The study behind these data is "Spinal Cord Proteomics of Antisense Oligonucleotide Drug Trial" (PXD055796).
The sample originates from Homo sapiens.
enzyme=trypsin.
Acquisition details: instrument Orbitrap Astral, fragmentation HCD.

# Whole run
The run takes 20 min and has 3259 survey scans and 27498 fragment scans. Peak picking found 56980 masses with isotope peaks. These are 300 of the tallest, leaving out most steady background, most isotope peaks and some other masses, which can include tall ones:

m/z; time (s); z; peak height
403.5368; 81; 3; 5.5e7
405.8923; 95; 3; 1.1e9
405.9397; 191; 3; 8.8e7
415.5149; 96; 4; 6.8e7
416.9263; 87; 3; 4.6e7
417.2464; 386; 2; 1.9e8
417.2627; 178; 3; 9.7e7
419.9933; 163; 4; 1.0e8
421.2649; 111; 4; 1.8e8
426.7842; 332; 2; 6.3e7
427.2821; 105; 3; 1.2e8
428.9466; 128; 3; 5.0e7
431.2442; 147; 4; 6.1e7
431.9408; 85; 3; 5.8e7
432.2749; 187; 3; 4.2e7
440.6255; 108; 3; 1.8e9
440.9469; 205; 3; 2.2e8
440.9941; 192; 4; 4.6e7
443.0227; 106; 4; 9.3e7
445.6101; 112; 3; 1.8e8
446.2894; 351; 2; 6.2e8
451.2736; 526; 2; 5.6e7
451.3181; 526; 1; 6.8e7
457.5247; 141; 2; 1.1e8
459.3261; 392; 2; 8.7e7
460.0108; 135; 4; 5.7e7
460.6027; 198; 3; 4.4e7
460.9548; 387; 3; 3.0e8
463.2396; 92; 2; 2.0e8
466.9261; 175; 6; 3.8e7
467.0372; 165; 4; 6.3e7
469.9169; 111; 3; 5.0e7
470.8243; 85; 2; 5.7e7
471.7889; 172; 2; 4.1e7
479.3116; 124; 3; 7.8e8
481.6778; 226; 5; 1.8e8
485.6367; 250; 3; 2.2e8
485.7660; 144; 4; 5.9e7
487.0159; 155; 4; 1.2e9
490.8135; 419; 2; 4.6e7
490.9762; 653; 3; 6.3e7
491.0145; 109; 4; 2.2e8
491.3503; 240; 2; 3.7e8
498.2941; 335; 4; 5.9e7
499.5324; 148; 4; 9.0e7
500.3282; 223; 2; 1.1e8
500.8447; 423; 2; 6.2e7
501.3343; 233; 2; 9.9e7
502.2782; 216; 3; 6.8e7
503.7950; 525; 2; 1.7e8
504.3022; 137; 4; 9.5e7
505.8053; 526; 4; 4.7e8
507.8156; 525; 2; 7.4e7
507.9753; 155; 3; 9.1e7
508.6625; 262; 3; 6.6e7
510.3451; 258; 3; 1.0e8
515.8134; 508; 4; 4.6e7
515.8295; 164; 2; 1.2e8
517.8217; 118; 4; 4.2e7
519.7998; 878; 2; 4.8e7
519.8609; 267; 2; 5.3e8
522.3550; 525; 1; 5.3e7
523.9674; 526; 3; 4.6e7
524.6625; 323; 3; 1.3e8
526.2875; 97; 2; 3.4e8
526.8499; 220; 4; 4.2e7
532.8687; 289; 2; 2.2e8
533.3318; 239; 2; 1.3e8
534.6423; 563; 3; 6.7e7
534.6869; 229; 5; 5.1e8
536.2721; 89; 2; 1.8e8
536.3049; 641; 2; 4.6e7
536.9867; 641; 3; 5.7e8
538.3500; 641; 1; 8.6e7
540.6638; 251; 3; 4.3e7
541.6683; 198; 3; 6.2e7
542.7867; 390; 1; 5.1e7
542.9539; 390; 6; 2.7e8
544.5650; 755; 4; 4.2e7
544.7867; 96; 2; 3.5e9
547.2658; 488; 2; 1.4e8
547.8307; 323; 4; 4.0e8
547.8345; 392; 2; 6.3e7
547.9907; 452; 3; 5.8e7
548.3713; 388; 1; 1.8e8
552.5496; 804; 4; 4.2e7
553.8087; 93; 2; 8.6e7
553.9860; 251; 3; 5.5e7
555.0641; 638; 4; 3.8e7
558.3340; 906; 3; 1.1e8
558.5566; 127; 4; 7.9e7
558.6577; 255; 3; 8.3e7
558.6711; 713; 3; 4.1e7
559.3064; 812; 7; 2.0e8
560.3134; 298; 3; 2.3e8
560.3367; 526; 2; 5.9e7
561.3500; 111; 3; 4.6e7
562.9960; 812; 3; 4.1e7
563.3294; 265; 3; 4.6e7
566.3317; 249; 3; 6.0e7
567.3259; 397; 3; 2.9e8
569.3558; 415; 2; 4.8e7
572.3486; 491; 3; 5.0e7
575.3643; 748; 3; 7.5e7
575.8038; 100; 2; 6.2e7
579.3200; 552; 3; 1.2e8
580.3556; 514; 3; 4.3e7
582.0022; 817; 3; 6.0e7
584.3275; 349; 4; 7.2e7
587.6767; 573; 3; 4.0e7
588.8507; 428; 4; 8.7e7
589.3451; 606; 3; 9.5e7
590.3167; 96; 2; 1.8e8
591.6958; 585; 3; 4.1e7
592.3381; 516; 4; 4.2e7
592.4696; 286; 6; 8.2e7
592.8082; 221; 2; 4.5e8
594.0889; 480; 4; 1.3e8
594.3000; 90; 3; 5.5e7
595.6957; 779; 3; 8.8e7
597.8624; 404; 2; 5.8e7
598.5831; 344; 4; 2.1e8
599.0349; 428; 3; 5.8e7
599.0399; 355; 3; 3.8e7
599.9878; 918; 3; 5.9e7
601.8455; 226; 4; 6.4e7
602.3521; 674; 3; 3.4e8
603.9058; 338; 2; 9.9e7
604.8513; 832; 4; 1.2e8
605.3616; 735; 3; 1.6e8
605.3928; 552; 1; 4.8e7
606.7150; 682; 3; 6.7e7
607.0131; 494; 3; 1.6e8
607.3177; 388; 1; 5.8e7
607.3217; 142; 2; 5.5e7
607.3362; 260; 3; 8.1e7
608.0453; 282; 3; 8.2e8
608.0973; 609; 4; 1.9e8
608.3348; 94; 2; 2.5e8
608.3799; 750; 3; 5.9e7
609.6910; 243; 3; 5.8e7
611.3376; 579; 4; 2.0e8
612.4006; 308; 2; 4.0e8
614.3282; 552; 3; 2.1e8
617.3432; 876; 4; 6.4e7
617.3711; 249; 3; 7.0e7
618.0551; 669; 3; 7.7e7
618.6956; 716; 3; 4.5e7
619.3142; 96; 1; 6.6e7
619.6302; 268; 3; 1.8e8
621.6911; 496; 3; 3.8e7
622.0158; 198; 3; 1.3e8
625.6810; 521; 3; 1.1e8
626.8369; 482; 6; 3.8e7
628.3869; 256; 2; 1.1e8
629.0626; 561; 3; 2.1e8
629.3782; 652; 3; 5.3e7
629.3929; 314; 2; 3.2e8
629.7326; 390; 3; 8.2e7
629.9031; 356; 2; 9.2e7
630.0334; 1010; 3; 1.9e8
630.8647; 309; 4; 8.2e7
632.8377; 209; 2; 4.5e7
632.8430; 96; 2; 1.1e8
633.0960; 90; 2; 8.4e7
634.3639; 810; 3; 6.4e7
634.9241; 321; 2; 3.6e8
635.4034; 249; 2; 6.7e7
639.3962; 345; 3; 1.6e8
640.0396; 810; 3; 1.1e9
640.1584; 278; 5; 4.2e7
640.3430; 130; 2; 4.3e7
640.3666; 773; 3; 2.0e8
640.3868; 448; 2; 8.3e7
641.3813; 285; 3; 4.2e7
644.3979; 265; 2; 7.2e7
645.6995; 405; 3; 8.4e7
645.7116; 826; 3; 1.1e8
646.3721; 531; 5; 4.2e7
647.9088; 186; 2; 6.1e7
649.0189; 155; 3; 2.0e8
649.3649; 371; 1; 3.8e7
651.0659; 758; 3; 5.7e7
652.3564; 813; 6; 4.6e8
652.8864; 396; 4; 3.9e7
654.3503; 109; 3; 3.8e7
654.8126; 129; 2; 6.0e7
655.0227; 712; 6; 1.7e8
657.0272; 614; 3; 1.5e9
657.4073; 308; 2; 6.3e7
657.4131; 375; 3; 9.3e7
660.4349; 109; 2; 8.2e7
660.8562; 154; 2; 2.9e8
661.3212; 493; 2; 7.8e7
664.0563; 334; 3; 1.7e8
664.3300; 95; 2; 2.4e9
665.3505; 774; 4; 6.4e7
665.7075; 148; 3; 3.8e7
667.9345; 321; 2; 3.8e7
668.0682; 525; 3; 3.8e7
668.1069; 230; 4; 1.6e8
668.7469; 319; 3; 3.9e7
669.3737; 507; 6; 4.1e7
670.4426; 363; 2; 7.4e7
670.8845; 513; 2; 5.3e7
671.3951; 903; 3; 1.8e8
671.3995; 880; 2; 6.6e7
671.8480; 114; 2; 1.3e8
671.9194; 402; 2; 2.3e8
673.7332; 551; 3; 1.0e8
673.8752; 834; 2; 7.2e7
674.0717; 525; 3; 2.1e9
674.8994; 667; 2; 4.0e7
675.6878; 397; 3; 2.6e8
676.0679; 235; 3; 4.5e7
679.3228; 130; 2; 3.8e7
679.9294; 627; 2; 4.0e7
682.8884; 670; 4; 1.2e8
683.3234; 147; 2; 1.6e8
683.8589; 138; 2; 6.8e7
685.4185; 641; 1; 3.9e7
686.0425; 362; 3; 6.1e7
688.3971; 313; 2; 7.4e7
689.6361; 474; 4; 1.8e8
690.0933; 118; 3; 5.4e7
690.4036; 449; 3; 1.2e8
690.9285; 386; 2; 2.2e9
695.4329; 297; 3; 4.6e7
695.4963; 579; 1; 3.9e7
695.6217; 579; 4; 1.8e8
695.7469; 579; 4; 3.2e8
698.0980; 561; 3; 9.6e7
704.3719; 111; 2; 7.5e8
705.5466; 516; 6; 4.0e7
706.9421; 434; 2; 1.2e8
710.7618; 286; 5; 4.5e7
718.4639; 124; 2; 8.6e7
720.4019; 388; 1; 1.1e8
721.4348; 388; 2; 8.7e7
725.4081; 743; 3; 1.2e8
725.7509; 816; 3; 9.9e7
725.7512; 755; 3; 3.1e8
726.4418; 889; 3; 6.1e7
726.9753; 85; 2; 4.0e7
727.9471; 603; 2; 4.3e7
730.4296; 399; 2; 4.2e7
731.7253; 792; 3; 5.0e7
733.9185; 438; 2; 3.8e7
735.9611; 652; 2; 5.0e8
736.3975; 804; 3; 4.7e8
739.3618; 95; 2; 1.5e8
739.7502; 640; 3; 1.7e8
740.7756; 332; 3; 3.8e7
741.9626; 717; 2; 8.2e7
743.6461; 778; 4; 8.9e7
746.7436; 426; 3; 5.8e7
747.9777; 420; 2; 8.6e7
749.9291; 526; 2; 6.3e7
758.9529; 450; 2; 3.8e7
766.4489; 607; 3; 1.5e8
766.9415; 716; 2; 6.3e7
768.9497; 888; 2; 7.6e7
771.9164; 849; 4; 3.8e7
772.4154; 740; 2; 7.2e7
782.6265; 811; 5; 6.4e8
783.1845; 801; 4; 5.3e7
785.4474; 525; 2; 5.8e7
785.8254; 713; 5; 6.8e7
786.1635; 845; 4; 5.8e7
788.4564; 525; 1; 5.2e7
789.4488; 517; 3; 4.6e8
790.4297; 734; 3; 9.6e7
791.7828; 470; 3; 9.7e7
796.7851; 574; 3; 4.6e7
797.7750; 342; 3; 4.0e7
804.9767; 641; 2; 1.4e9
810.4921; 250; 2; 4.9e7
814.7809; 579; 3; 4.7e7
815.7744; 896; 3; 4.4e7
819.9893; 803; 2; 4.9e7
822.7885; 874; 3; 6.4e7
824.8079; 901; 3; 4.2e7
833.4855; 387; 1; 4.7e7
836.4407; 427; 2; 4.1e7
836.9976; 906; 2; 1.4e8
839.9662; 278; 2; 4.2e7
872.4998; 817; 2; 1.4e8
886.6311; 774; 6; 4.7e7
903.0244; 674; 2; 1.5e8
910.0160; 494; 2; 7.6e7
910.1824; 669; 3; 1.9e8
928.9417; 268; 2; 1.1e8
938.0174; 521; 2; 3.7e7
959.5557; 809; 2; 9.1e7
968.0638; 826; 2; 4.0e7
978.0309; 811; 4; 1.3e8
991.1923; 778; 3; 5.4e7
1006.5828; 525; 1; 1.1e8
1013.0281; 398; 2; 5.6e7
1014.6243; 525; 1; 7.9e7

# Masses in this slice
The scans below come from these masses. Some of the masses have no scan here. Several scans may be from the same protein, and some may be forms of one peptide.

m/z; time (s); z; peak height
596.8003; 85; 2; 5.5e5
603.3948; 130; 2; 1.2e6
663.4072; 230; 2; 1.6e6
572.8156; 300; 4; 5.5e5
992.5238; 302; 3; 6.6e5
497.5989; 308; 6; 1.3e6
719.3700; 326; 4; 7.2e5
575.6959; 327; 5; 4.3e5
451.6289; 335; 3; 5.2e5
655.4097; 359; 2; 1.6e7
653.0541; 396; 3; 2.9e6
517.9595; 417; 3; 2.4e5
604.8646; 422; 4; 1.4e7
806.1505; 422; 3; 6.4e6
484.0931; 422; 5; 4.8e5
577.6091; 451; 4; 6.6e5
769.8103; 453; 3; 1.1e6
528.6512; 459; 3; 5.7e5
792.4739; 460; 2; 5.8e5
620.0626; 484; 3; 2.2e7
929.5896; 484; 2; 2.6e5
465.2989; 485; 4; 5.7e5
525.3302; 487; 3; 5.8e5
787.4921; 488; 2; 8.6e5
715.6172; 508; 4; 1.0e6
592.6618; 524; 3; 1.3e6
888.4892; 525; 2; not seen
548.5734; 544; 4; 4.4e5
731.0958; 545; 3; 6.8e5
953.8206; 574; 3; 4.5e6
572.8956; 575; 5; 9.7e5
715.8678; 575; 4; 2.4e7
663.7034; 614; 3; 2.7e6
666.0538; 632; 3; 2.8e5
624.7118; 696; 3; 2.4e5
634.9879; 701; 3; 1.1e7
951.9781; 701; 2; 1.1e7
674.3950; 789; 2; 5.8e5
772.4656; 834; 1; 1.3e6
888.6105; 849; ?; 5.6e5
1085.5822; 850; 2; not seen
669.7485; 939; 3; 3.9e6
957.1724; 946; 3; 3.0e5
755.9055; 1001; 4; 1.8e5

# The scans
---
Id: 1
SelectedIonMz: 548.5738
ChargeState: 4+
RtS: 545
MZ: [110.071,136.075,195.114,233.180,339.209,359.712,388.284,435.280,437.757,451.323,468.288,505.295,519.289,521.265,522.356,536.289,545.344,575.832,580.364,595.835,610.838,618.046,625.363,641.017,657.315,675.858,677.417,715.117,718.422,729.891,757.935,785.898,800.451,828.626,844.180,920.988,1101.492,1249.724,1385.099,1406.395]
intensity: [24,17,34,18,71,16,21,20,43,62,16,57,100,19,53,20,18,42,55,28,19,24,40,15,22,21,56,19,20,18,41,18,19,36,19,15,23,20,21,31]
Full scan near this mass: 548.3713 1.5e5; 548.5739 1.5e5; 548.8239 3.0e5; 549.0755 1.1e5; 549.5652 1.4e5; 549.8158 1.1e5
Candidates, best first:
1. (tmtpro)-YLHVGYIVPPAPEK(tmtpro): 0.99
Source protein: Sorting nexin-2 (SNX2, O60749)
Peak labels: 110.071: imm. H; 136.075: imm. Y; 195.114: internal PP; 339.209: y3++; 359.712: b3++; 437.757: b5++; 451.323: y1; 519.289: b6++; 575.832: b7++; 580.364: y2; 625.363: b8++; 677.417: y3; 718.422: b3; 757.935: b11++; 1249.724: b8

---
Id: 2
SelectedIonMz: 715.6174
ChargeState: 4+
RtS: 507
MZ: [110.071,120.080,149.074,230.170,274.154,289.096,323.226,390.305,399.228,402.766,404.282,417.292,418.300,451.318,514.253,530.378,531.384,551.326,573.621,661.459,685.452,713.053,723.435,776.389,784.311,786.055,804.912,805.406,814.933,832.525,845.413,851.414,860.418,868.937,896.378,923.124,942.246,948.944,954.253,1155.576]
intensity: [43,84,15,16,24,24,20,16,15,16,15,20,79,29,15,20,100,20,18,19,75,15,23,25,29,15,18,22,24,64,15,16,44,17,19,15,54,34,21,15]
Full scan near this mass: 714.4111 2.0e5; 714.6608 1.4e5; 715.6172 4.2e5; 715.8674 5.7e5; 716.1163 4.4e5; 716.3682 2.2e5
Candidates, best first:
1. (tmtpro)-IIPGFMC(cam)QGGDFTRHN(deam)GTGGK(tmtpro): 0.85
Source protein: Peptidyl-prolyl cis-trans isomerase A (PPIA, P62937)
Peak labels: 110.071: imm. H; 120.080: imm. F; 289.096: internal C(cam)Q; 390.305: a1; 418.300: b1; 451.318: y1; 531.384: b2; 685.452: b4; 723.435: y5; 776.389: y12++; 804.912: y13++; 832.525: b5; 860.418: y14-NH3++; 868.937: y14++; 948.944: y15++

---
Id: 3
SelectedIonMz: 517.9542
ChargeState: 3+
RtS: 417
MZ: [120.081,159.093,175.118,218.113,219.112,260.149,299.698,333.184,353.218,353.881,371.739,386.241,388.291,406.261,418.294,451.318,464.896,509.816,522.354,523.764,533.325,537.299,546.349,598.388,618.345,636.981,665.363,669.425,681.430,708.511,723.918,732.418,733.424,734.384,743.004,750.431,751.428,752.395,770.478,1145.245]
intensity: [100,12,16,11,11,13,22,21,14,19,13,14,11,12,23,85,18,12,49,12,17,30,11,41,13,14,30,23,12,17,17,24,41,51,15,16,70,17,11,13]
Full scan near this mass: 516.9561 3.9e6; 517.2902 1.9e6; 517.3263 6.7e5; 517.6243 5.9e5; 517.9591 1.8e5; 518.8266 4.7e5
Candidates, best first:
1. (tmtpro)-TMQSMFAK(tmtpro): 0.99
Source protein: Isoform 4 of Receptor-type tyrosine-protein phosphatase delta (PTPRD, P23468-4) (or a close relative)
Peak labels: 120.081: imm. F; 219.112: internal FA; 406.261: b1; 451.318: y1; 522.354: y2; 537.299: b2; 665.363: b3; 669.425: y3; 734.384: b4-H2O; 752.395: b4

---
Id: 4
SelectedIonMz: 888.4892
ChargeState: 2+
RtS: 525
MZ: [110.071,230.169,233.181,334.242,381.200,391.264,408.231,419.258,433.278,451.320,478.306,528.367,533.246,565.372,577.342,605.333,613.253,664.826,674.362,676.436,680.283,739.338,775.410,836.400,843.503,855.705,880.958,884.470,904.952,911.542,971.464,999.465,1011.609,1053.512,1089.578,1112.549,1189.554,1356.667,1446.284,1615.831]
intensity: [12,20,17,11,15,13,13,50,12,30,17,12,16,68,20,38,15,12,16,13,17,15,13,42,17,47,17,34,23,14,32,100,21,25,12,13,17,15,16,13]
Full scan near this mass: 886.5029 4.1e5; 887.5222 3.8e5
Candidates, best first:
1. (tmtpro)-NWC(cam)AYIVNK(tmtpro): 0.99
Source protein: EMILIN-2 (EMILIN2, Q9BXX0)
Peak labels: 391.264: a1; 419.258: b1; 451.320: y1; 565.372: y2; 577.342: a2; 605.333: b2; 836.400: b4; 971.464: a5; 999.465: b5; 1011.609: y6; 1112.549: b6

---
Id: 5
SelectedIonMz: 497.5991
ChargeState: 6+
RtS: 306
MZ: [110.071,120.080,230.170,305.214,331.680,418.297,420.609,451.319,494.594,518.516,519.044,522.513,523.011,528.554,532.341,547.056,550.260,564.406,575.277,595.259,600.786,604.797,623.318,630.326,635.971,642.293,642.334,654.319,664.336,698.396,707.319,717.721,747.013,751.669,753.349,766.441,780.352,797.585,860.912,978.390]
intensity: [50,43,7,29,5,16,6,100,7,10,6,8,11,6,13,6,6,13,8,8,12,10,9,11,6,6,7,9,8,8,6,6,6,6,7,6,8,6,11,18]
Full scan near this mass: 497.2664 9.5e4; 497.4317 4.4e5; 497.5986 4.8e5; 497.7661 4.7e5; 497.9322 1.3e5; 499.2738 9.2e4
Candidates, best first: no reliable match

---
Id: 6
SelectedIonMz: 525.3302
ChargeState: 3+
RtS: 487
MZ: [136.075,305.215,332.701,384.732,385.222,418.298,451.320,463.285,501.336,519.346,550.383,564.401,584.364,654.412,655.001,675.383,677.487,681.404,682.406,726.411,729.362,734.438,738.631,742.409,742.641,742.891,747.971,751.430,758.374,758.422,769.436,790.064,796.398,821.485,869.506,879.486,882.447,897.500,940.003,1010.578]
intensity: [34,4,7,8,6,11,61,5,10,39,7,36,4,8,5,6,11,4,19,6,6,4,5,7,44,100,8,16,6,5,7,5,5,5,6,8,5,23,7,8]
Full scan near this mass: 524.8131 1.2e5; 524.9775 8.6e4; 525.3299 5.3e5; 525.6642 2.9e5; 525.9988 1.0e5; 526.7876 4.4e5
Candidates, best first:
1. (tmtpro)-ITYSQIIK(tmtpro): 0.99
Source protein: Rab proteins geranylgeranyltransferase component A 1 (CHM, P24386)
Peak labels: 136.075: imm. Y; 305.215: whole tag; 418.298: b1; 451.320: y1; 501.336: b2-H2O; 519.346: b2; 564.401: y2; 654.412: a3; 677.487: y3; 682.406: b3; 751.430: b4-H2O; 769.436: b4; 869.506: a5; 879.486: b5-H2O; 897.500: b5; 1010.578: b6

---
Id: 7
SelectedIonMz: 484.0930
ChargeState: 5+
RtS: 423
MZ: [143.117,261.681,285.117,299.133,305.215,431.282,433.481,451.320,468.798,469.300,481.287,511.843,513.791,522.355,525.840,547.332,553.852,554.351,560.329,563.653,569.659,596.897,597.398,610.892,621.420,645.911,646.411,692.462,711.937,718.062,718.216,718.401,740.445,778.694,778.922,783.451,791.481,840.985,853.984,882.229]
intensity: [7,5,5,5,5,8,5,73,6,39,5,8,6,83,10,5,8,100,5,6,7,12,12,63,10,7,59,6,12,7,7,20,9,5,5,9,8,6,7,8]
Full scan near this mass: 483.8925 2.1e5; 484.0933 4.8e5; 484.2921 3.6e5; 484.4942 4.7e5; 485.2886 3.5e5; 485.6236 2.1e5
Candidates, best first:
1. (tmtpro)-K(tmtpro)AEIGIAMGSGTAVAK(tmtpro): 0.99
Source protein: Sarcoplasmic/endoplasmic reticulum calcium ATPase 2 (ATP2A2, P16615) (or a close relative)
Peak labels: 261.681: y2++; 305.215: whole tag; 451.320: y1; 469.300: b3++; 522.355: y2; 525.840: b4++; 554.351: b5++; 610.892: b6++; 621.420: y3; 646.411: b7++; 692.462: y4; 711.937: b8++; 740.445: b9++; 853.984: b12-H2O++

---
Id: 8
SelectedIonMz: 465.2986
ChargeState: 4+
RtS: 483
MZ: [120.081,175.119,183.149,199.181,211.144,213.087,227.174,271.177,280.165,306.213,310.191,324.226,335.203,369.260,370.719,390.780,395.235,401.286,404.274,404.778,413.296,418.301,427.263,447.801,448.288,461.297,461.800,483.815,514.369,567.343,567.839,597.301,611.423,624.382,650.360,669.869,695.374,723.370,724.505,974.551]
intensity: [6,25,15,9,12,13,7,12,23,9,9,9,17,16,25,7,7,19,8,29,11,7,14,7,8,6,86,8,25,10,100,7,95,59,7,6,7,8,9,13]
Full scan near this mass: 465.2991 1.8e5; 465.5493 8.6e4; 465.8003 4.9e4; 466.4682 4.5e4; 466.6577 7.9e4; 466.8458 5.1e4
Candidates, best first:
1. (tmtpro)-K(tmtpro)ANPDLPILIR: 0.99
Source protein: NADH dehydrogenase [ubiquinone] 1 alpha subcomplex subunit 2 (NDUFA2, O43678)
Peak labels: 175.119: y1; 183.149: internal LP-CO; 199.181: internal IL-CO; 211.144: internal LP; 213.087: internal PD; 227.174: internal IL; 271.177: y2-NH3; 306.213: y5++; 324.226: internal LPI; 369.260: b1++; 401.286: y3; 404.778: b2++; 461.800: b3++; 514.369: y4; 567.839: b5++; 611.423: y5; 624.382: b6++; 724.505: y6

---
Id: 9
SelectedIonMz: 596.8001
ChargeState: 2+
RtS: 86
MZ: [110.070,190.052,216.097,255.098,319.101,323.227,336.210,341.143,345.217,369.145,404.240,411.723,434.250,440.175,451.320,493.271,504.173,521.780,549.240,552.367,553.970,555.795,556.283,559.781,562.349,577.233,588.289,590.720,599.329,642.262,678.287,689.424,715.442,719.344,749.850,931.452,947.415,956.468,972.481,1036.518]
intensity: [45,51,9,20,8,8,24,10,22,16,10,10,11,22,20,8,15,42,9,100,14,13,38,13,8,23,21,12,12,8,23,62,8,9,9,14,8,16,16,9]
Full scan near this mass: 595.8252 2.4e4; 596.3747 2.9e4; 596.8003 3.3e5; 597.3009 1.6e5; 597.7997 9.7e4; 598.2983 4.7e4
Candidates, best first:
1. (ac)-M(ox)ENAHTK(tmtpro): 0.99
Source protein: Sarcoplasmic/endoplasmic reticulum calcium ATPase 2 (ATP2A2, P16615)
Peak labels: 110.070: imm. H; 190.052: b1; 255.098: b2-CH4SO; 319.101: b2; 440.175: b4-CH4SO; 451.320: y1; 493.271: y6-H2O++; 504.173: b4; 552.367: y2; 577.233: b5-CH4SO; 588.289: prec-NH3++; 678.287: b6-CH4SO; 689.424: y3

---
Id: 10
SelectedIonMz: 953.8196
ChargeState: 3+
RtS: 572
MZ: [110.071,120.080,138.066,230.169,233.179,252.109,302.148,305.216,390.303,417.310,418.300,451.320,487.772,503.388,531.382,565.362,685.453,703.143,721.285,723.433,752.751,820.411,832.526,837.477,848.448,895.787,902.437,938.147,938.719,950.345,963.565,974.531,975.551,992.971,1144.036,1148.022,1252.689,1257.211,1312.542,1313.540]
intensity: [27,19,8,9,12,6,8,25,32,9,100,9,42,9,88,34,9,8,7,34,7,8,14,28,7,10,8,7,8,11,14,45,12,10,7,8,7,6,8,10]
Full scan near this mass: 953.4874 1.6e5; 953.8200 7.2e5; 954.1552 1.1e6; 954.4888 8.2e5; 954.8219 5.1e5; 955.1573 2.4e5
Same neutral mass as scan 2, at another charge. Shared peaks include scan 2's b1, b2, b4, b5, y1 and y5.
Candidates, best first:
1. (tmtpro)-IIPGFMC(cam)QGGDFTRHN(deam)GTGGK(tmtpro): 0.55
2. (tmtpro)-IIPGFMC(cam)Q(deam)GGDFTRHNGTGGK(tmtpro): 0.35
Source protein: Peptidyl-prolyl cis-trans isomerase A (PPIA, P62937)
Peak labels, assuming the first: 110.071: imm. H; 120.080: imm. F; 302.148: internal PGF; 305.216: whole tag; 390.303: a1; 418.300: b1; 451.320: y1; 503.388: a2; 531.382: b2; 565.362: y3; 685.453: b4; 721.285: internal PGFMC(cam)Q; 723.433: y5; 832.526: b5; 963.565: b6

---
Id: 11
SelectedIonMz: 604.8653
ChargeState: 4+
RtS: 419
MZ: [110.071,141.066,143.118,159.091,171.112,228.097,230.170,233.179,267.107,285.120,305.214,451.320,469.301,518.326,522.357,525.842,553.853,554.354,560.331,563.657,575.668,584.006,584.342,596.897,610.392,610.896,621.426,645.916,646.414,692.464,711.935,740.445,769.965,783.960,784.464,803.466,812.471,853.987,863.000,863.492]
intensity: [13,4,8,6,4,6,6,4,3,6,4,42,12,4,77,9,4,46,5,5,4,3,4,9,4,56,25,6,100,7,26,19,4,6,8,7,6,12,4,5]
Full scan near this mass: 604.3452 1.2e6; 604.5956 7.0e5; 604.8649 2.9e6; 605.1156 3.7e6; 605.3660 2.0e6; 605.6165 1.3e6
Same neutral mass as scan 7, at another charge and at about the same time. Shared peaks include scan 7's b6++, b7++, b8++, b9++, y1, y2, y3 and y4.
Candidates, best first:
1. (tmtpro)-K(tmtpro)AEIGIAMGSGTAVAK(tmtpro): 0.99
Source protein: Sarcoplasmic/endoplasmic reticulum calcium ATPase 2 (ATP2A2, P16615) (or a close relative)
Peak labels: 143.118: internal IG-CO; 171.112: internal IG; 305.214: whole tag; 451.320: y1; 469.301: b3++; 522.357: y2; 525.842: b4++; 554.354: b5++; 610.896: b6++; 621.426: y3; 646.414: b7++; 692.464: y4; 711.935: b8++; 740.445: b9++; 783.960: b10++; 784.464: b10++ iso1; 803.466: b11-H2O++; 812.471: b11++; 853.987: b12-H2O++; 863.000: b12++

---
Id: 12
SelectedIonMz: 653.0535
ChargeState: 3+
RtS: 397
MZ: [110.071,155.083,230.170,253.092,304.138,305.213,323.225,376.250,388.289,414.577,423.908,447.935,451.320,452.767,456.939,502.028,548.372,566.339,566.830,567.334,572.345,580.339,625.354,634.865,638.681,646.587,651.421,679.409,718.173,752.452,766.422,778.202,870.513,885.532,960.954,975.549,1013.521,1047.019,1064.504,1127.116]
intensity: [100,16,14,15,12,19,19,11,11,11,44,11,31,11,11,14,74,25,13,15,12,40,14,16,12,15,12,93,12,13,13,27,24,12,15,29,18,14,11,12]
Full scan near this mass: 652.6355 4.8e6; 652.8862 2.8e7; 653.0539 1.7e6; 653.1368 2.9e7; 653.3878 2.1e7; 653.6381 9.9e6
Candidates, best first:
1. (tmtpro)-AFGVPGAAPSHLPK(tmtpro): 0.99
Source protein: Retroviral-like aspartic protease 1 (ASPRV1, Q53RT3)
Peak labels: 110.071: imm. H; 305.213: whole tag; 376.250: b1; 451.320: y1; 548.372: y2; 580.339: b3; 679.409: b4; 885.532: y5; 975.549: b8

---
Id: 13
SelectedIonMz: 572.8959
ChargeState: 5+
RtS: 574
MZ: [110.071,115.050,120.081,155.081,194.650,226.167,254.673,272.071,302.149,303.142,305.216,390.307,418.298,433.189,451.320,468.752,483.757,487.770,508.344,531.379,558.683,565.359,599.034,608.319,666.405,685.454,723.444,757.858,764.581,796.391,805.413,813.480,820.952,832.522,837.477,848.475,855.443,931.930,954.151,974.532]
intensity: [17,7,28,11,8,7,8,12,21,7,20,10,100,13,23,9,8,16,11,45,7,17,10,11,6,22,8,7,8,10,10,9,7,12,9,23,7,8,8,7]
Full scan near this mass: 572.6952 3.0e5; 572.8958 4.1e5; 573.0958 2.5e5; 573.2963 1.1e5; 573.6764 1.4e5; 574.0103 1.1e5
Candidates, best first:
1. (tmtpro)-IIPGFMC(cam)Q(deam)GGDFTRHNGTGGK(tmtpro) as its M+1 isotope: 0.80
2. (tmtpro)-IIPGFMC(cam)QGGDFTRHN(deam)GTGGK(tmtpro) as its M+1 isotope: 0.10
Source protein: Peptidyl-prolyl cis-trans isomerase A (PPIA, P62937)
Peak labels, assuming the first: 110.071: imm. H; 115.050: internal GG; 120.081: imm. F; 155.081: internal PG; 226.167: y1++; 254.673: y2++; 302.149: internal PGF; 305.216: whole tag; 390.307: a1; 418.298: b1; 433.189: internal PGFM; 451.320: y1; 487.770: y7++; 508.344: y2; 531.379: b2; 565.359: y3; 666.405: y4; 685.454: b4; 723.444: y5; 832.522: b5; 837.477: y6; 974.532: y7

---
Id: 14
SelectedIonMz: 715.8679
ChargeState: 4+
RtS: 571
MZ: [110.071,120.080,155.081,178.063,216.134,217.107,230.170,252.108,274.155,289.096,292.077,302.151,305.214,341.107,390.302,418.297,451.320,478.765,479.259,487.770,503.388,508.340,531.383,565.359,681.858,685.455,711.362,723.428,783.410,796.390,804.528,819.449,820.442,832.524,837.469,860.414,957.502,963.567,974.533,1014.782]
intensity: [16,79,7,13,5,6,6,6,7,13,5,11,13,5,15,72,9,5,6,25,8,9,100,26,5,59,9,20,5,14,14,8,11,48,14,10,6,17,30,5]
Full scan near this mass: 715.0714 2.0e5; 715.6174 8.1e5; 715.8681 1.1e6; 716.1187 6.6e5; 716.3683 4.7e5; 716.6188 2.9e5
Candidates, best first:
1. (tmtpro)-IIPGFMC(cam)Q(deam)GGDFTRHNGTGGK(tmtpro) as its M+1 isotope: 0.70
2. (tmtpro)-IIPGFMC(cam)QGGDFTRHN(deam)GTGGK(tmtpro) as its M+1 isotope: 0.15
Source protein: Peptidyl-prolyl cis-trans isomerase A (PPIA, P62937)
Peak labels, assuming the first: 110.071: imm. H; 120.080: imm. F; 155.081: internal PG; 252.108: internal HN; 292.077: internal MC(cam); 302.151: internal PGF; 305.214: whole tag; 390.302: a1; 418.297: b1; 451.320: y1; 478.765: y7-H2O++; 479.259: y7-NH3++; 487.770: y7++; 503.388: a2; 508.340: y2; 531.383: b2; 565.359: y3; 685.455: b4; 711.362: prec-NH3++++; 723.428: y5; 804.528: a5; 820.442: y6-NH3; 832.524: b5; 837.469: y6; 860.414: y14-NH3++; 957.502: y7-NH3; 963.567: b6; 974.533: y7

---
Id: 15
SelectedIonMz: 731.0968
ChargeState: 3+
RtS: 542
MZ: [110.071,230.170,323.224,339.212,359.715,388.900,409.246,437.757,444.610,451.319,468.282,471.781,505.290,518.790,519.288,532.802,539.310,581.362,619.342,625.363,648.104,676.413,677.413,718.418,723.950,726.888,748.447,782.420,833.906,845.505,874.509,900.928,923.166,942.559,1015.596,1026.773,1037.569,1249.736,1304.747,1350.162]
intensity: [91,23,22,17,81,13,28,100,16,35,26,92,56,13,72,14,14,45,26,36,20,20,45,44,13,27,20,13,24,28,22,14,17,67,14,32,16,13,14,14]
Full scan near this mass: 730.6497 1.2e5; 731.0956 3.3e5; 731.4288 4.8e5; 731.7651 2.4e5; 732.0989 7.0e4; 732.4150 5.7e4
The same neutral mass as scan 1, at another charge and at about the same time. Shared peaks include scan 1's b3++, b5++, b6++, b8, b8++, y1, y3 and y3++.
Candidates, best first:
1. (tmtpro)-YLHVGYIVPPAPEK(tmtpro): 0.99
Source protein: Sorting nexin-2 (SNX2, O60749)
Peak labels: 110.071: imm. H; 339.212: y3++; 359.715: b3++; 409.246: b4++; 437.757: b5++; 451.319: y1; 468.282: b1; 471.781: y6++; 519.288: b6++; 581.362: b2; 625.363: b8++; 677.413: y3; 718.418: b3; 748.447: y4; 845.505: y5; 874.509: b5; 942.559: y6; 1037.569: b6; 1249.736: b8

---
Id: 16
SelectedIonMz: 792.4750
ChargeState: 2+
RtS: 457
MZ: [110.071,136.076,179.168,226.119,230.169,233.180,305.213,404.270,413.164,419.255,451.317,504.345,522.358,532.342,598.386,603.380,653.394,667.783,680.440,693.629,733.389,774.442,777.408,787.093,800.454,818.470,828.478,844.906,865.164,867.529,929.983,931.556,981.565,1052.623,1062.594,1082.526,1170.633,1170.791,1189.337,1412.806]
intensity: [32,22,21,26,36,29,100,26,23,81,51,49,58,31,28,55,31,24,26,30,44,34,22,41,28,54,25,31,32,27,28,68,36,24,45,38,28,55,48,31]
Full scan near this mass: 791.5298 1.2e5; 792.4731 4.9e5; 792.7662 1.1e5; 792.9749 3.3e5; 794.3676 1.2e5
Candidates, best first:
1. (tmtpro)-NIANTLMAK(tmtpro): 0.99
Source protein: Pre-mRNA-processing factor 6 (PRPF6, O94906)
Peak labels: 305.213: whole tag; 419.255: b1; 451.317: y1; 504.345: a2; 522.358: y2; 532.342: b2; 603.380: b3; 653.394: y3; 800.454: b5-H2O; 818.470: b5; 867.529: y5; 931.556: b6; 981.565: y6; 1052.623: y7; 1062.594: b7

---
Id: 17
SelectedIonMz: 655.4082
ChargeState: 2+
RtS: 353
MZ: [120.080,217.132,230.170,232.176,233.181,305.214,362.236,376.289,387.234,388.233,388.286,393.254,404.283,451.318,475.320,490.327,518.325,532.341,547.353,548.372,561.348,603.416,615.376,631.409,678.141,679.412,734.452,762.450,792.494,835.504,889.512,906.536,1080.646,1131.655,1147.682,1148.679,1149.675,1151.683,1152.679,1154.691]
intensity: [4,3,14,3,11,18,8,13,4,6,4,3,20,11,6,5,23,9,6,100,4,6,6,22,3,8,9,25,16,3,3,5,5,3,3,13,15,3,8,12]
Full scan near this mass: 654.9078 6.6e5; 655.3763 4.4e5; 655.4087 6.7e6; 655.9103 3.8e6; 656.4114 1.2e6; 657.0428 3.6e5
Candidates, best first:
1. (tmtpro)-GIGVMPK(tmtpro): 0.50
2. (tmtpro)-GLGVMPK(tmtpro): 0.50
I/L variants: identical fragment masses.
Source protein: Coronin-2A (CORO2A, Q92828) (or a close relative)
Peak labels, assuming the first: 305.214: whole tag; 362.236: b1; 451.318: y1; 475.320: b2; 532.341: b3; 548.372: y2; 603.416: a4; 631.409: b4; 679.412: y3; 734.452: a5; 762.450: b5; 835.504: y5

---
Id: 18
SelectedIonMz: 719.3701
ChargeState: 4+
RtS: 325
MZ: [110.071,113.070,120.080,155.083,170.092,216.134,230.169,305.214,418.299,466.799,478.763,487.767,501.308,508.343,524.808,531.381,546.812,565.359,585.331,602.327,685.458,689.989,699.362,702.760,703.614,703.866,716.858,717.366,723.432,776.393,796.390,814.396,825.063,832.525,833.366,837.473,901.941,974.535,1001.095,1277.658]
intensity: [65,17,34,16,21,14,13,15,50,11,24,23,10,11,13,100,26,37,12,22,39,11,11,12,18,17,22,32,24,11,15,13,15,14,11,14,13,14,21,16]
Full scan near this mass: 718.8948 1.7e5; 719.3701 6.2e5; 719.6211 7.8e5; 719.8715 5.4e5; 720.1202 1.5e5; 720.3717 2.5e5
Relative to scan 2, the neutral mass is about 15.01 Da heavier. Shared peaks include scan 2's b1, b2, b4, b5 and y5.
Candidates, best first:
1. (tmtpro)-IIPGFM(ox)C(cam)QGGDFTRHNGTGGK(tmtpro): 0.90
Source protein: Peptidyl-prolyl cis-trans isomerase A (PPIA, P62937)
Peak labels: 110.071: imm. H; 120.080: imm. F; 155.083: internal PG; 305.214: whole tag; 418.299: b1; 478.763: y7-H2O++; 487.767: y7++; 508.343: y2; 531.381: b2; 565.359: y3; 685.458: b4; 723.432: y5; 832.525: b5; 837.473: y6; 974.535: y7

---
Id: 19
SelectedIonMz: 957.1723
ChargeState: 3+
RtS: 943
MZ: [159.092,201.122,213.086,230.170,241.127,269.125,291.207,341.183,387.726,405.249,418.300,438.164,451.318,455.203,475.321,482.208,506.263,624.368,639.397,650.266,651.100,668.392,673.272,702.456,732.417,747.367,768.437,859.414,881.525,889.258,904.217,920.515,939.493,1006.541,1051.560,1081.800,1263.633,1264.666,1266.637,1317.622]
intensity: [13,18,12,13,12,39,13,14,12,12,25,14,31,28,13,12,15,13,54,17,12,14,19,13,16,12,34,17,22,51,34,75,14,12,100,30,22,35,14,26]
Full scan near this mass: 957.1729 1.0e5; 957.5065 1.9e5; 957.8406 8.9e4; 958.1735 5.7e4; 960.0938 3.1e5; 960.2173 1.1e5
Candidates, best first:
1. (tmtpro)-LLC(cam)TQMPDPGNWLSALESTK(tmtpro): 0.90
Source protein: Phosphatidylinositol-3,5-bisphosphate 3-phosphatase MTMR3 (MTMR3, Q13615)
Peak labels: 159.092: imm. W; 269.125: internal PGN; 418.300: b1; 451.318: y1; 455.203: internal PGNW; 639.397: y3; 768.437: y4; 881.525: y5; 920.515: b5; 1051.560: b6; 1263.633: b8

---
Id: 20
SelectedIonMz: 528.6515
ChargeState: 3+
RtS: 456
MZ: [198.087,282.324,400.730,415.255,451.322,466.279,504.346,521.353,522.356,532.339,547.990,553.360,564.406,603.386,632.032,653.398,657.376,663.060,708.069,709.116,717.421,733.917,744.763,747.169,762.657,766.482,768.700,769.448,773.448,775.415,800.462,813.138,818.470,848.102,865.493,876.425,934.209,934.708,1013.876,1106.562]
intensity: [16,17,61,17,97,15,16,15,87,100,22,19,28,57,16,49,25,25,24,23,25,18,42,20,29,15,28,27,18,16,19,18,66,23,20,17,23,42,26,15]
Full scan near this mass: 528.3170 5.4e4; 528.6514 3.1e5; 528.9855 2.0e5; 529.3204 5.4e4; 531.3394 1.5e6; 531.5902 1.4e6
Same neutral mass as scan 16, in a different charge state and at about the same time. The peaks in common include that scan's b2, b3, b5, y1, y2 and y3.
Candidates, best first:
1. (tmtpro)-NIANTLMAK(tmtpro): 0.99
Source protein: Pre-mRNA-processing factor 6 (PRPF6, O94906)
Peak labels: 451.322: y1; 504.346: a2; 522.356: y2; 532.339: b2; 603.386: b3; 653.398: y3; 717.421: b4; 766.482: y4; 800.462: b5-H2O; 818.470: b5

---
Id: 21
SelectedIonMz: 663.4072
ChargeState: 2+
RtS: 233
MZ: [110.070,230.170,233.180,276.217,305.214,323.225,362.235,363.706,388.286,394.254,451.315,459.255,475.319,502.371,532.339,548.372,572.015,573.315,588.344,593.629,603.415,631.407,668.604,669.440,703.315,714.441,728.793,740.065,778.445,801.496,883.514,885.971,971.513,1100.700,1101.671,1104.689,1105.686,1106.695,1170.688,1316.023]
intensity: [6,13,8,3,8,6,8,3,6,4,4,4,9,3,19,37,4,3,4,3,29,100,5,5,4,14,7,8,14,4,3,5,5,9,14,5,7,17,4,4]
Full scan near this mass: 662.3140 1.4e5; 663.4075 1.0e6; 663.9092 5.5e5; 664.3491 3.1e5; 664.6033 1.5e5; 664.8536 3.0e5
Candidates, best first:
1. (tmtpro)-GIGVM(ox)PK(tmtpro): 0.50
2. (tmtpro)-GLGVM(ox)PK(tmtpro): 0.50
I/L variants: identical fragment masses.
Source protein: Coronin-2A (CORO2A, Q92828) (or a close relative)
Peak labels, assuming the first: 305.214: whole tag; 362.235: b1; 451.315: y1; 475.319: b2; 532.339: b3; 548.372: y2; 603.415: a4; 631.407: b4; 714.441: b5-CH4SO; 778.445: b5

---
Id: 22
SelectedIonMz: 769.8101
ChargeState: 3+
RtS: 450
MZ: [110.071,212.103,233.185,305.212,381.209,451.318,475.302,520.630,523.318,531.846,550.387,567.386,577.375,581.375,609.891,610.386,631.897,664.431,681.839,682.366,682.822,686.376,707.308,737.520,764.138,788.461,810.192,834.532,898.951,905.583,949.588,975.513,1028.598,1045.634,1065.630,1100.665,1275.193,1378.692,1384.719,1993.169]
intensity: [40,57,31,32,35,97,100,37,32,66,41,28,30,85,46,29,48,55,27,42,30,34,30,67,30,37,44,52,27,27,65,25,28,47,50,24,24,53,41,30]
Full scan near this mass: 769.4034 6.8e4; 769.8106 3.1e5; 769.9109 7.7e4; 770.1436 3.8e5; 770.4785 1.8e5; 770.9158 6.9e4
Candidates, best first:
1. (tmtpro)-K(tmtpro)PDIVTPNGLNVK(tmtpro): 0.99
Source protein: Glycogen [starch] synthase, muscle (GYS1, P13807)
Peak labels: 212.103: internal PN; 305.212: whole tag; 451.318: y1; 475.302: b3++; 523.318: y7++; 531.846: b4++; 550.387: y2; 581.375: b5++; 631.897: b6++; 664.431: y3; 737.520: b1; 764.138: prec-NH3+++; 834.532: y5; 949.588: b3; 1028.598: y7-NH3; 1045.634: y7

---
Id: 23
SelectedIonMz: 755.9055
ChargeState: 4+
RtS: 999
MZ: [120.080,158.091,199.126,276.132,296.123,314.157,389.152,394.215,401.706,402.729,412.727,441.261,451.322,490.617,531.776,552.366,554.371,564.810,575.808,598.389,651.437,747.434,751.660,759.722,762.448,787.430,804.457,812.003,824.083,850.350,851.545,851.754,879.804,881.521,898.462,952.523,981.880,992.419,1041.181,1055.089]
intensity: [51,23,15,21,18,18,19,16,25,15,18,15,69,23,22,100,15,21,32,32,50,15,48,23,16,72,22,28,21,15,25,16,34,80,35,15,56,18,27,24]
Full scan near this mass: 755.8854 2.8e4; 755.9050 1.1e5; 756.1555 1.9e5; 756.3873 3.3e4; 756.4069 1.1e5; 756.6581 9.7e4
Candidates, best first:
1. (tmtpro)-GGLDR(cit)FQAAVQTTC(cam)DLMSLVTK(tmtpro): 0.35
Source protein: Phosphorylase b kinase regulatory subunit alpha, skeletal muscle isoform (PHKA1, P46020), if the peptide is right
Peak labels: 120.080: imm. F; 276.132: internal FQ; 394.215: b5-NH3++; 402.729: b5++; 451.322: y1; 531.776: b7-NH3++; 552.366: y2; 575.808: b8++; 651.437: y3; 751.660: prec-NH3++++; 787.430: b5-NH3; 804.457: b5; 851.545: y5

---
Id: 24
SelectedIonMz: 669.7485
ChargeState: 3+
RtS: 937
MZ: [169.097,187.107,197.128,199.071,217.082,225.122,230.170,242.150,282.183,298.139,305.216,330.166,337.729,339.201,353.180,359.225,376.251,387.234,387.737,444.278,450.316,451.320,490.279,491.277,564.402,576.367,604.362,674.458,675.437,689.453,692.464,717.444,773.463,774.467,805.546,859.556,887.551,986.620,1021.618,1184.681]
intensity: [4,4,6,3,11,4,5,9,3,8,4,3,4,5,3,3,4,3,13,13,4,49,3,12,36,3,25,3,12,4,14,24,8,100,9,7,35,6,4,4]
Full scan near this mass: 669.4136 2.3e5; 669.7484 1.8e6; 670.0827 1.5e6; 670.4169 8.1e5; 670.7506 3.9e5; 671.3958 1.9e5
Candidates, best first:
1. (tmtpro)-ADLLGIVSELQLK(tmtpro): 0.99
Source protein: Optineurin (OPTN, Q96CV9)
Peak labels: 169.097: internal VS-H2O; 187.107: internal VS; 199.071: internal SE-H2O; 217.082: internal SE; 242.150: internal LQ; 305.216: whole tag; 330.166: internal SEL; 376.251: b1; 451.320: y1; 491.277: b2; 564.402: y2; 576.367: a3; 604.362: b3; 675.437: y3-NH3; 689.453: a4; 692.464: y3; 717.444: b4; 774.467: b5; 805.546: y4; 859.556: a6; 887.551: b6; 986.620: b7; 1021.618: y6; 1184.681: b9-H2O

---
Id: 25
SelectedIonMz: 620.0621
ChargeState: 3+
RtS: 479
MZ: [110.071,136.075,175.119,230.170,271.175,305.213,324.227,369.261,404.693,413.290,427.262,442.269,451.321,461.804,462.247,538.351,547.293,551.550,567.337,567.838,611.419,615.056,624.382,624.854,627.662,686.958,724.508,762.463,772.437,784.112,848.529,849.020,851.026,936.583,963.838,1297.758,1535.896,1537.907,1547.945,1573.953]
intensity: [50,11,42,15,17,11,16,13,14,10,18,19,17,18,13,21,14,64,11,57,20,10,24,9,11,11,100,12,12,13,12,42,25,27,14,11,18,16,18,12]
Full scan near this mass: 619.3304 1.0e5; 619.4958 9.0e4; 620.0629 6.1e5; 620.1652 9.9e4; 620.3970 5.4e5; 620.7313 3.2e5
Same neutral mass as scan 8, at another charge and at about the same time. Recurring here: that scan's b1++, b3++, b5++, b6++, y1, y5 and y6.
Candidates, best first:
1. (tmtpro)-K(tmtpro)ANPDLPILIR: 0.99
Source protein: NADH dehydrogenase [ubiquinone] 1 alpha subcomplex subunit 2 (NDUFA2, O43678)
Peak labels: 175.119: y1; 271.175: y2-NH3; 305.213: whole tag; 324.227: internal LPI; 369.261: b1++; 461.804: b3++; 567.838: b5++; 611.419: y5; 624.382: b6++; 724.508: y6; 936.583: y8

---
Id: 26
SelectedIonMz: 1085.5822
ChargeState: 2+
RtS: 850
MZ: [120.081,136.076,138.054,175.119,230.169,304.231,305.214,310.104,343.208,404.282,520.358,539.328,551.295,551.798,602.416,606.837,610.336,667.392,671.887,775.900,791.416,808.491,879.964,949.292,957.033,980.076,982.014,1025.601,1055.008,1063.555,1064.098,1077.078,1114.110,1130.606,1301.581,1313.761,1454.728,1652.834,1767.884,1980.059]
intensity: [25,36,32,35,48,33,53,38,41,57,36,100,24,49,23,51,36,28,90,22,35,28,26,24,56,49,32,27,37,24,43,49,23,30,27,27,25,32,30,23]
Candidates, best first:
1. (tmtpro)-VNGSEQTVVAFFIMPAR: 0.90
Source protein: Glycogen [starch] synthase, muscle (GYS1, P13807)
Peak labels: 120.081: imm. F; 175.119: y1; 305.214: whole tag; 343.208: y3; 404.282: b1; 791.416: b5; 1077.078: prec-NH3++; 1652.834: y15

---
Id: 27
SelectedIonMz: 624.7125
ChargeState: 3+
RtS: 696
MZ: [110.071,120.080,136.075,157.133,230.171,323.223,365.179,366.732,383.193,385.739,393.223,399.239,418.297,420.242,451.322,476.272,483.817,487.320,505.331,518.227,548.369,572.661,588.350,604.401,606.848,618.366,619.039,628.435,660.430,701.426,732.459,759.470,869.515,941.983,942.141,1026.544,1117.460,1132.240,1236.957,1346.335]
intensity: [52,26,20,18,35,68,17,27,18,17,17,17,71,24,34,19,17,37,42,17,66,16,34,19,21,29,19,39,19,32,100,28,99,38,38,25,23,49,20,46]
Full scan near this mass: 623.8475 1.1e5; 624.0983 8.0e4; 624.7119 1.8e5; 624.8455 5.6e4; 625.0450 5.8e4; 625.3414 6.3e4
Candidates, best first:
1. (tmtpro)-ISVQVATPALNLSVR: 0.99
Source protein: Autophagy-related protein 2 homolog B (ATG2B, Q96BY7)
Peak labels: 418.297: b1; 487.320: b2-H2O; 505.331: b2; 588.350: y5; 604.401: b3; 619.039: prec-NH3+++; 701.426: y6; 732.459: b4; 869.515: y8

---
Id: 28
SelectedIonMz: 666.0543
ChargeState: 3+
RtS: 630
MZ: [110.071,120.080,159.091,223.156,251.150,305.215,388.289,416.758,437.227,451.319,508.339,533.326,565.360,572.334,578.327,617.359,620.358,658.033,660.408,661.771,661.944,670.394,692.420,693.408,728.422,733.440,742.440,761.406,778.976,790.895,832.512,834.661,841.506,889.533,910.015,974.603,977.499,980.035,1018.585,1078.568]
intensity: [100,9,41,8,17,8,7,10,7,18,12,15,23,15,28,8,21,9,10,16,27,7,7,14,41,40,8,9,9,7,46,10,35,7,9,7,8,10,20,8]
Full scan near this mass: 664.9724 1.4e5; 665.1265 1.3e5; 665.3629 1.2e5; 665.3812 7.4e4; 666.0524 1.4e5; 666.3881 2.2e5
Candidates, best first:
1. (tmtpro)-EVSLVWHLYGGK(tmtpro): 0.99
Source protein: Autophagy-related protein 2 homolog B (ATG2B, Q96BY7)
Peak labels: 110.071: imm. H; 159.091: imm. W; 223.156: internal HL-CO; 251.150: internal HL; 305.215: whole tag; 437.227: internal WHL; 451.319: y1; 508.339: y2; 533.326: b2; 565.360: y3; 578.327: b7++; 620.358: b3; 728.422: y4; 733.440: b4; 832.512: b5; 841.506: y5; 1018.585: b6

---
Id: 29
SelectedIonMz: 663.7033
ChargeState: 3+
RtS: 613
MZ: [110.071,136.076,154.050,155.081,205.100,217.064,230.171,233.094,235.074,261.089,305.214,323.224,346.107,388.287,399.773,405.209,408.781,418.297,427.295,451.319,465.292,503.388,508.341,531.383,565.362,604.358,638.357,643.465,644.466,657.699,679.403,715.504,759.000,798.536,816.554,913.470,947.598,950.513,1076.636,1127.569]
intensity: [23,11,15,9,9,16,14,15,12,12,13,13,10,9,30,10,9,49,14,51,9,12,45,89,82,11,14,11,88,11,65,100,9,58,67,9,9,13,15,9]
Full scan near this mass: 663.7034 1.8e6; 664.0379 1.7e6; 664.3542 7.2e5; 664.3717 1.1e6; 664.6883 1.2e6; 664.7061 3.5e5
Candidates, best first:
1. (tmtpro)-LLLATMESM(ox)NGGK(tmtpro): 0.99
Source protein: Aldehyde dehydrogenase 1A1 (ALDH1A1, P00352)
Peak labels: 205.100: internal TM-CO; 217.064: internal SM(ox)-H2O; 233.094: internal TM; 235.074: internal SM(ox); 261.089: internal ME; 305.214: whole tag; 405.209: y5-NH3++; 418.297: b1; 451.319: y1; 503.388: a2; 508.341: y2; 531.383: b2; 565.362: y3; 644.466: b3; 657.699: prec-H2O+++; 679.403: y4; 715.504: b4; 798.536: b5-H2O; 816.554: b5; 913.470: y6; 947.598: b6; 1076.636: b7

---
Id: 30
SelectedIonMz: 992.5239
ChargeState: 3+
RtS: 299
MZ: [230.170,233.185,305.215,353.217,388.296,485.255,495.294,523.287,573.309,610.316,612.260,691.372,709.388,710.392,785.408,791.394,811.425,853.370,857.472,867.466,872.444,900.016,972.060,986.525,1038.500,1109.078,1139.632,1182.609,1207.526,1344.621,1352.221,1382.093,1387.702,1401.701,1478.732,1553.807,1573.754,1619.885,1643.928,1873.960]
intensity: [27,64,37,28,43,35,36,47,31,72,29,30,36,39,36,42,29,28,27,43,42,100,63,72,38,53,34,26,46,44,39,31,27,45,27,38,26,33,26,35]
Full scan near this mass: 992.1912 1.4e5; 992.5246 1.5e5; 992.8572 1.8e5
Candidates, best first:
1. (tmtpro)-SMSVYC(cam)TPN(deam)K(tmtpro)PSRTSMSK(tmtpro) as its M+1 isotope: 0.65
Source protein: Sarcoplasmic/endoplasmic reticulum calcium ATPase 2 (ATP2A2, P16615), if the peptide is right
Peak labels: 305.215: whole tag; 495.294: a2; 523.287: b2; 610.316: b3; 691.372: b4-H2O; 709.388: b4; 710.392: b4 iso1; 857.472: y5; 872.444: b5; 972.060: y12++; 986.525: prec-NH3+++

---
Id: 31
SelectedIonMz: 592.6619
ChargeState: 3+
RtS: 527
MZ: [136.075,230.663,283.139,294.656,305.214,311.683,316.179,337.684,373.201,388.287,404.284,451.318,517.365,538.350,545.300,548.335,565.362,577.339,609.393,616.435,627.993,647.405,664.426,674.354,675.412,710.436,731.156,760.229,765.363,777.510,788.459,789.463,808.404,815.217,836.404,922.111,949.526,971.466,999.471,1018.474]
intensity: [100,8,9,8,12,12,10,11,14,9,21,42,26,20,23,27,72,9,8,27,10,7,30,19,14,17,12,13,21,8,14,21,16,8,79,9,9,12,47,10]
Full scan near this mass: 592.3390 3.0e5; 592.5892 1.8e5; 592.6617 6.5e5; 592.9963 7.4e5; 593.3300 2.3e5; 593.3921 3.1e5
The same neutral mass as scan 4, in a different charge state and at about the same time. The peaks in common include that scan's b4, b5, y1 and y2.
Candidates, best first:
1. (tmtpro)-NWC(cam)AYIVNK(tmtpro): 0.99
Source protein: EMILIN-2 (EMILIN2, Q9BXX0)
Peak labels: 136.075: imm. Y; 305.214: whole tag; 451.318: y1; 548.335: y2-NH3; 565.362: y2; 577.339: a2; 647.405: y3-NH3; 664.426: y3; 765.363: b3; 777.510: y4; 808.404: a4; 836.404: b4; 971.466: a5; 999.471: b5

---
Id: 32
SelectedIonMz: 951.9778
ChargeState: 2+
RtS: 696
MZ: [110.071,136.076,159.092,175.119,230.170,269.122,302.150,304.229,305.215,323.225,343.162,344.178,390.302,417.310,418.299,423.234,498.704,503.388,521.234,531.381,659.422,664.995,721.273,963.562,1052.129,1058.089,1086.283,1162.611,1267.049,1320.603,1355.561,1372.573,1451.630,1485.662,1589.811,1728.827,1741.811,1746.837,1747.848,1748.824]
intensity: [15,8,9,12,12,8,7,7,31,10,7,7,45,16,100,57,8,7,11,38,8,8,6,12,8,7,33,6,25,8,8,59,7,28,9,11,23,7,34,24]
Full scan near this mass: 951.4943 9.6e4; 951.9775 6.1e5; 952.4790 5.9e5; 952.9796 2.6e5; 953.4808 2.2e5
Candidates, best first:
1. (tmtpro)-IIPGFMC(cam)QGGDFTR: 0.90
Source protein: Peptidyl-prolyl cis-trans isomerase A (PPIA, P62937) (or a close relative)
Peak labels: 175.119: y1; 302.150: internal PGF; 305.215: whole tag; 390.302: a1; 418.299: b1; 423.234: y3; 503.388: a2; 521.234: y4-NH3; 531.381: b2; 721.273: internal PGFMC(cam)Q; 963.562: b6; 1372.573: y12; 1485.662: y13; 1728.827: b13

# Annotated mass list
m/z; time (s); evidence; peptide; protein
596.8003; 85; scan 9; (ac)-M(ox)ENAHTK(tmtpro); ATP2A2
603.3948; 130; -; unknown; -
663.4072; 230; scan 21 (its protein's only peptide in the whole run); (tmtpro)-GIGVM(ox)PK(tmtpro) (I or L uncertain); CORO2A (or a close relative) (rests on one peptide)
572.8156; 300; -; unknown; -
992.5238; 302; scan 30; (tmtpro)-SMSVYC(cam)TPN(deam)K(tmtpro)PSRTSMSK(tmtpro) as its M+1 isotope (uncertain); ATP2A2, if the peptide is right
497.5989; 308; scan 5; unknown; -
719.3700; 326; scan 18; (tmtpro)-IIPGFM(ox)C(cam)QGGDFTRHNGTGGK(tmtpro); PPIA
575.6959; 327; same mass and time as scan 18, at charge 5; (tmtpro)-IIPGFM(ox)C(cam)QGGDFTRHNGTGGK(tmtpro); PPIA
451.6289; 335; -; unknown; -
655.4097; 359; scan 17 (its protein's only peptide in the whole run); (tmtpro)-GIGVMPK(tmtpro) (I or L uncertain); CORO2A (or a close relative) (rests on one peptide)
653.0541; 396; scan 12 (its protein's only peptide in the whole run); (tmtpro)-AFGVPGAAPSHLPK(tmtpro); ASPRV1 (rests on one peptide)
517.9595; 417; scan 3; (tmtpro)-TMQSMFAK(tmtpro); PTPRD (or a close relative)
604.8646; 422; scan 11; (tmtpro)-K(tmtpro)AEIGIAMGSGTAVAK(tmtpro); ATP2A2 (or a close relative)
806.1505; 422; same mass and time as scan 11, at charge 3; (tmtpro)-K(tmtpro)AEIGIAMGSGTAVAK(tmtpro); ATP2A2 (or a close relative)
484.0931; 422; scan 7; (tmtpro)-K(tmtpro)AEIGIAMGSGTAVAK(tmtpro); ATP2A2 (or a close relative)
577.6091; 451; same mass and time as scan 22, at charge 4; (tmtpro)-K(tmtpro)PDIVTPNGLNVK(tmtpro); GYS1
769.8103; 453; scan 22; (tmtpro)-K(tmtpro)PDIVTPNGLNVK(tmtpro); GYS1
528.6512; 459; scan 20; (tmtpro)-NIANTLMAK(tmtpro); PRPF6
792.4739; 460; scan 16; (tmtpro)-NIANTLMAK(tmtpro); PRPF6
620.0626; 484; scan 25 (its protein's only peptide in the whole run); (tmtpro)-K(tmtpro)ANPDLPILIR; NDUFA2 (rests on one peptide)
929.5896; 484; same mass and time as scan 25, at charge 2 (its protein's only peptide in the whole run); (tmtpro)-K(tmtpro)ANPDLPILIR; NDUFA2 (rests on one peptide)
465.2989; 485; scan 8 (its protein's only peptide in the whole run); (tmtpro)-K(tmtpro)ANPDLPILIR; NDUFA2 (rests on one peptide)
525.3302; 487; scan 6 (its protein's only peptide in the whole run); (tmtpro)-ITYSQIIK(tmtpro); CHM (rests on one peptide)
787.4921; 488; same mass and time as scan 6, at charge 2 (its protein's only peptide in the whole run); (tmtpro)-ITYSQIIK(tmtpro); CHM (rests on one peptide)
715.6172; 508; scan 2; (tmtpro)-IIPGFMC(cam)QGGDFTRHN(deam)GTGGK(tmtpro); PPIA
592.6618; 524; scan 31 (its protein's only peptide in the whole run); (tmtpro)-NWC(cam)AYIVNK(tmtpro); EMILIN2 (rests on one peptide)
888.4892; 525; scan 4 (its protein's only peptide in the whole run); (tmtpro)-NWC(cam)AYIVNK(tmtpro); EMILIN2 (rests on one peptide)
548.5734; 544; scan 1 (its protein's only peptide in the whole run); (tmtpro)-YLHVGYIVPPAPEK(tmtpro); SNX2 (rests on one peptide)
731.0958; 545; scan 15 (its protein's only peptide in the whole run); (tmtpro)-YLHVGYIVPPAPEK(tmtpro); SNX2 (rests on one peptide)
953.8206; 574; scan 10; (tmtpro)-IIPGFMC(cam)QGGDFTRHN(deam)GTGGK(tmtpro) (uncertain); PPIA
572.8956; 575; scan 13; (tmtpro)-IIPGFMC(cam)Q(deam)GGDFTRHNGTGGK(tmtpro) as its M+1 isotope (uncertain); PPIA
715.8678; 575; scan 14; (tmtpro)-IIPGFMC(cam)Q(deam)GGDFTRHNGTGGK(tmtpro) as its M+1 isotope (uncertain); PPIA
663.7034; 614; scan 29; (tmtpro)-LLLATMESM(ox)NGGK(tmtpro); ALDH1A1
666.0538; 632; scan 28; (tmtpro)-EVSLVWHLYGGK(tmtpro); ATG2B
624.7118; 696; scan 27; (tmtpro)-ISVQVATPALNLSVR; ATG2B
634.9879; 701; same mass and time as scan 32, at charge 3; (tmtpro)-IIPGFMC(cam)QGGDFTR; PPIA (or a close relative)
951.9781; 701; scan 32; (tmtpro)-IIPGFMC(cam)QGGDFTR; PPIA (or a close relative)
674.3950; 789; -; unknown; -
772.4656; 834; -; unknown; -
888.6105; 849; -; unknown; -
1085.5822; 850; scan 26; (tmtpro)-VNGSEQTVVAFFIMPAR; GYS1
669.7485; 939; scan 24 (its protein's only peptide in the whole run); (tmtpro)-ADLLGIVSELQLK(tmtpro); OPTN (rests on one peptide)
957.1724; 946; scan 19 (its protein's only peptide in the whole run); (tmtpro)-LLC(cam)TQMPDPGNWLSALESTK(tmtpro); MTMR3 (rests on one peptide)
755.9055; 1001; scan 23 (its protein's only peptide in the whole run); (tmtpro)-GGLDR(cit)FQAAVQTTC(cam)DLMSLVTK(tmtpro) (only a guess); PHKA1, if the peptide is right (rests on one peptide)

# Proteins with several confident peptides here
- Scans 2, 10, 13, 14, 18 and 32: 2 peptides of Peptidyl-prolyl cis-trans isomerase A (PPIA, P62937). These scans cover residues 56-76 of its 165 residues. 1 of the peptides could also come from a close relative.
- Scans 7, 9 and 11: 2 peptides of Sarcoplasmic/endoplasmic reticulum calcium ATPase 2 (ATP2A2, P16615). These scans cover residues 1-7 and 712-727 of its 1042 residues. 1 of the peptides could also come from a close relative. Scan 30 may belong here too.
- Scans 22 and 26: 2 peptides of Glycogen [starch] synthase, muscle (GYS1, P13807). These scans cover residues 273-285 and 355-371 of its 737 residues.
- Scans 27 and 28: 2 peptides of Autophagy-related protein 2 homolog B (ATG2B, Q96BY7). These scans cover residues 741-755 and 1552-1563 of its 2078 residues.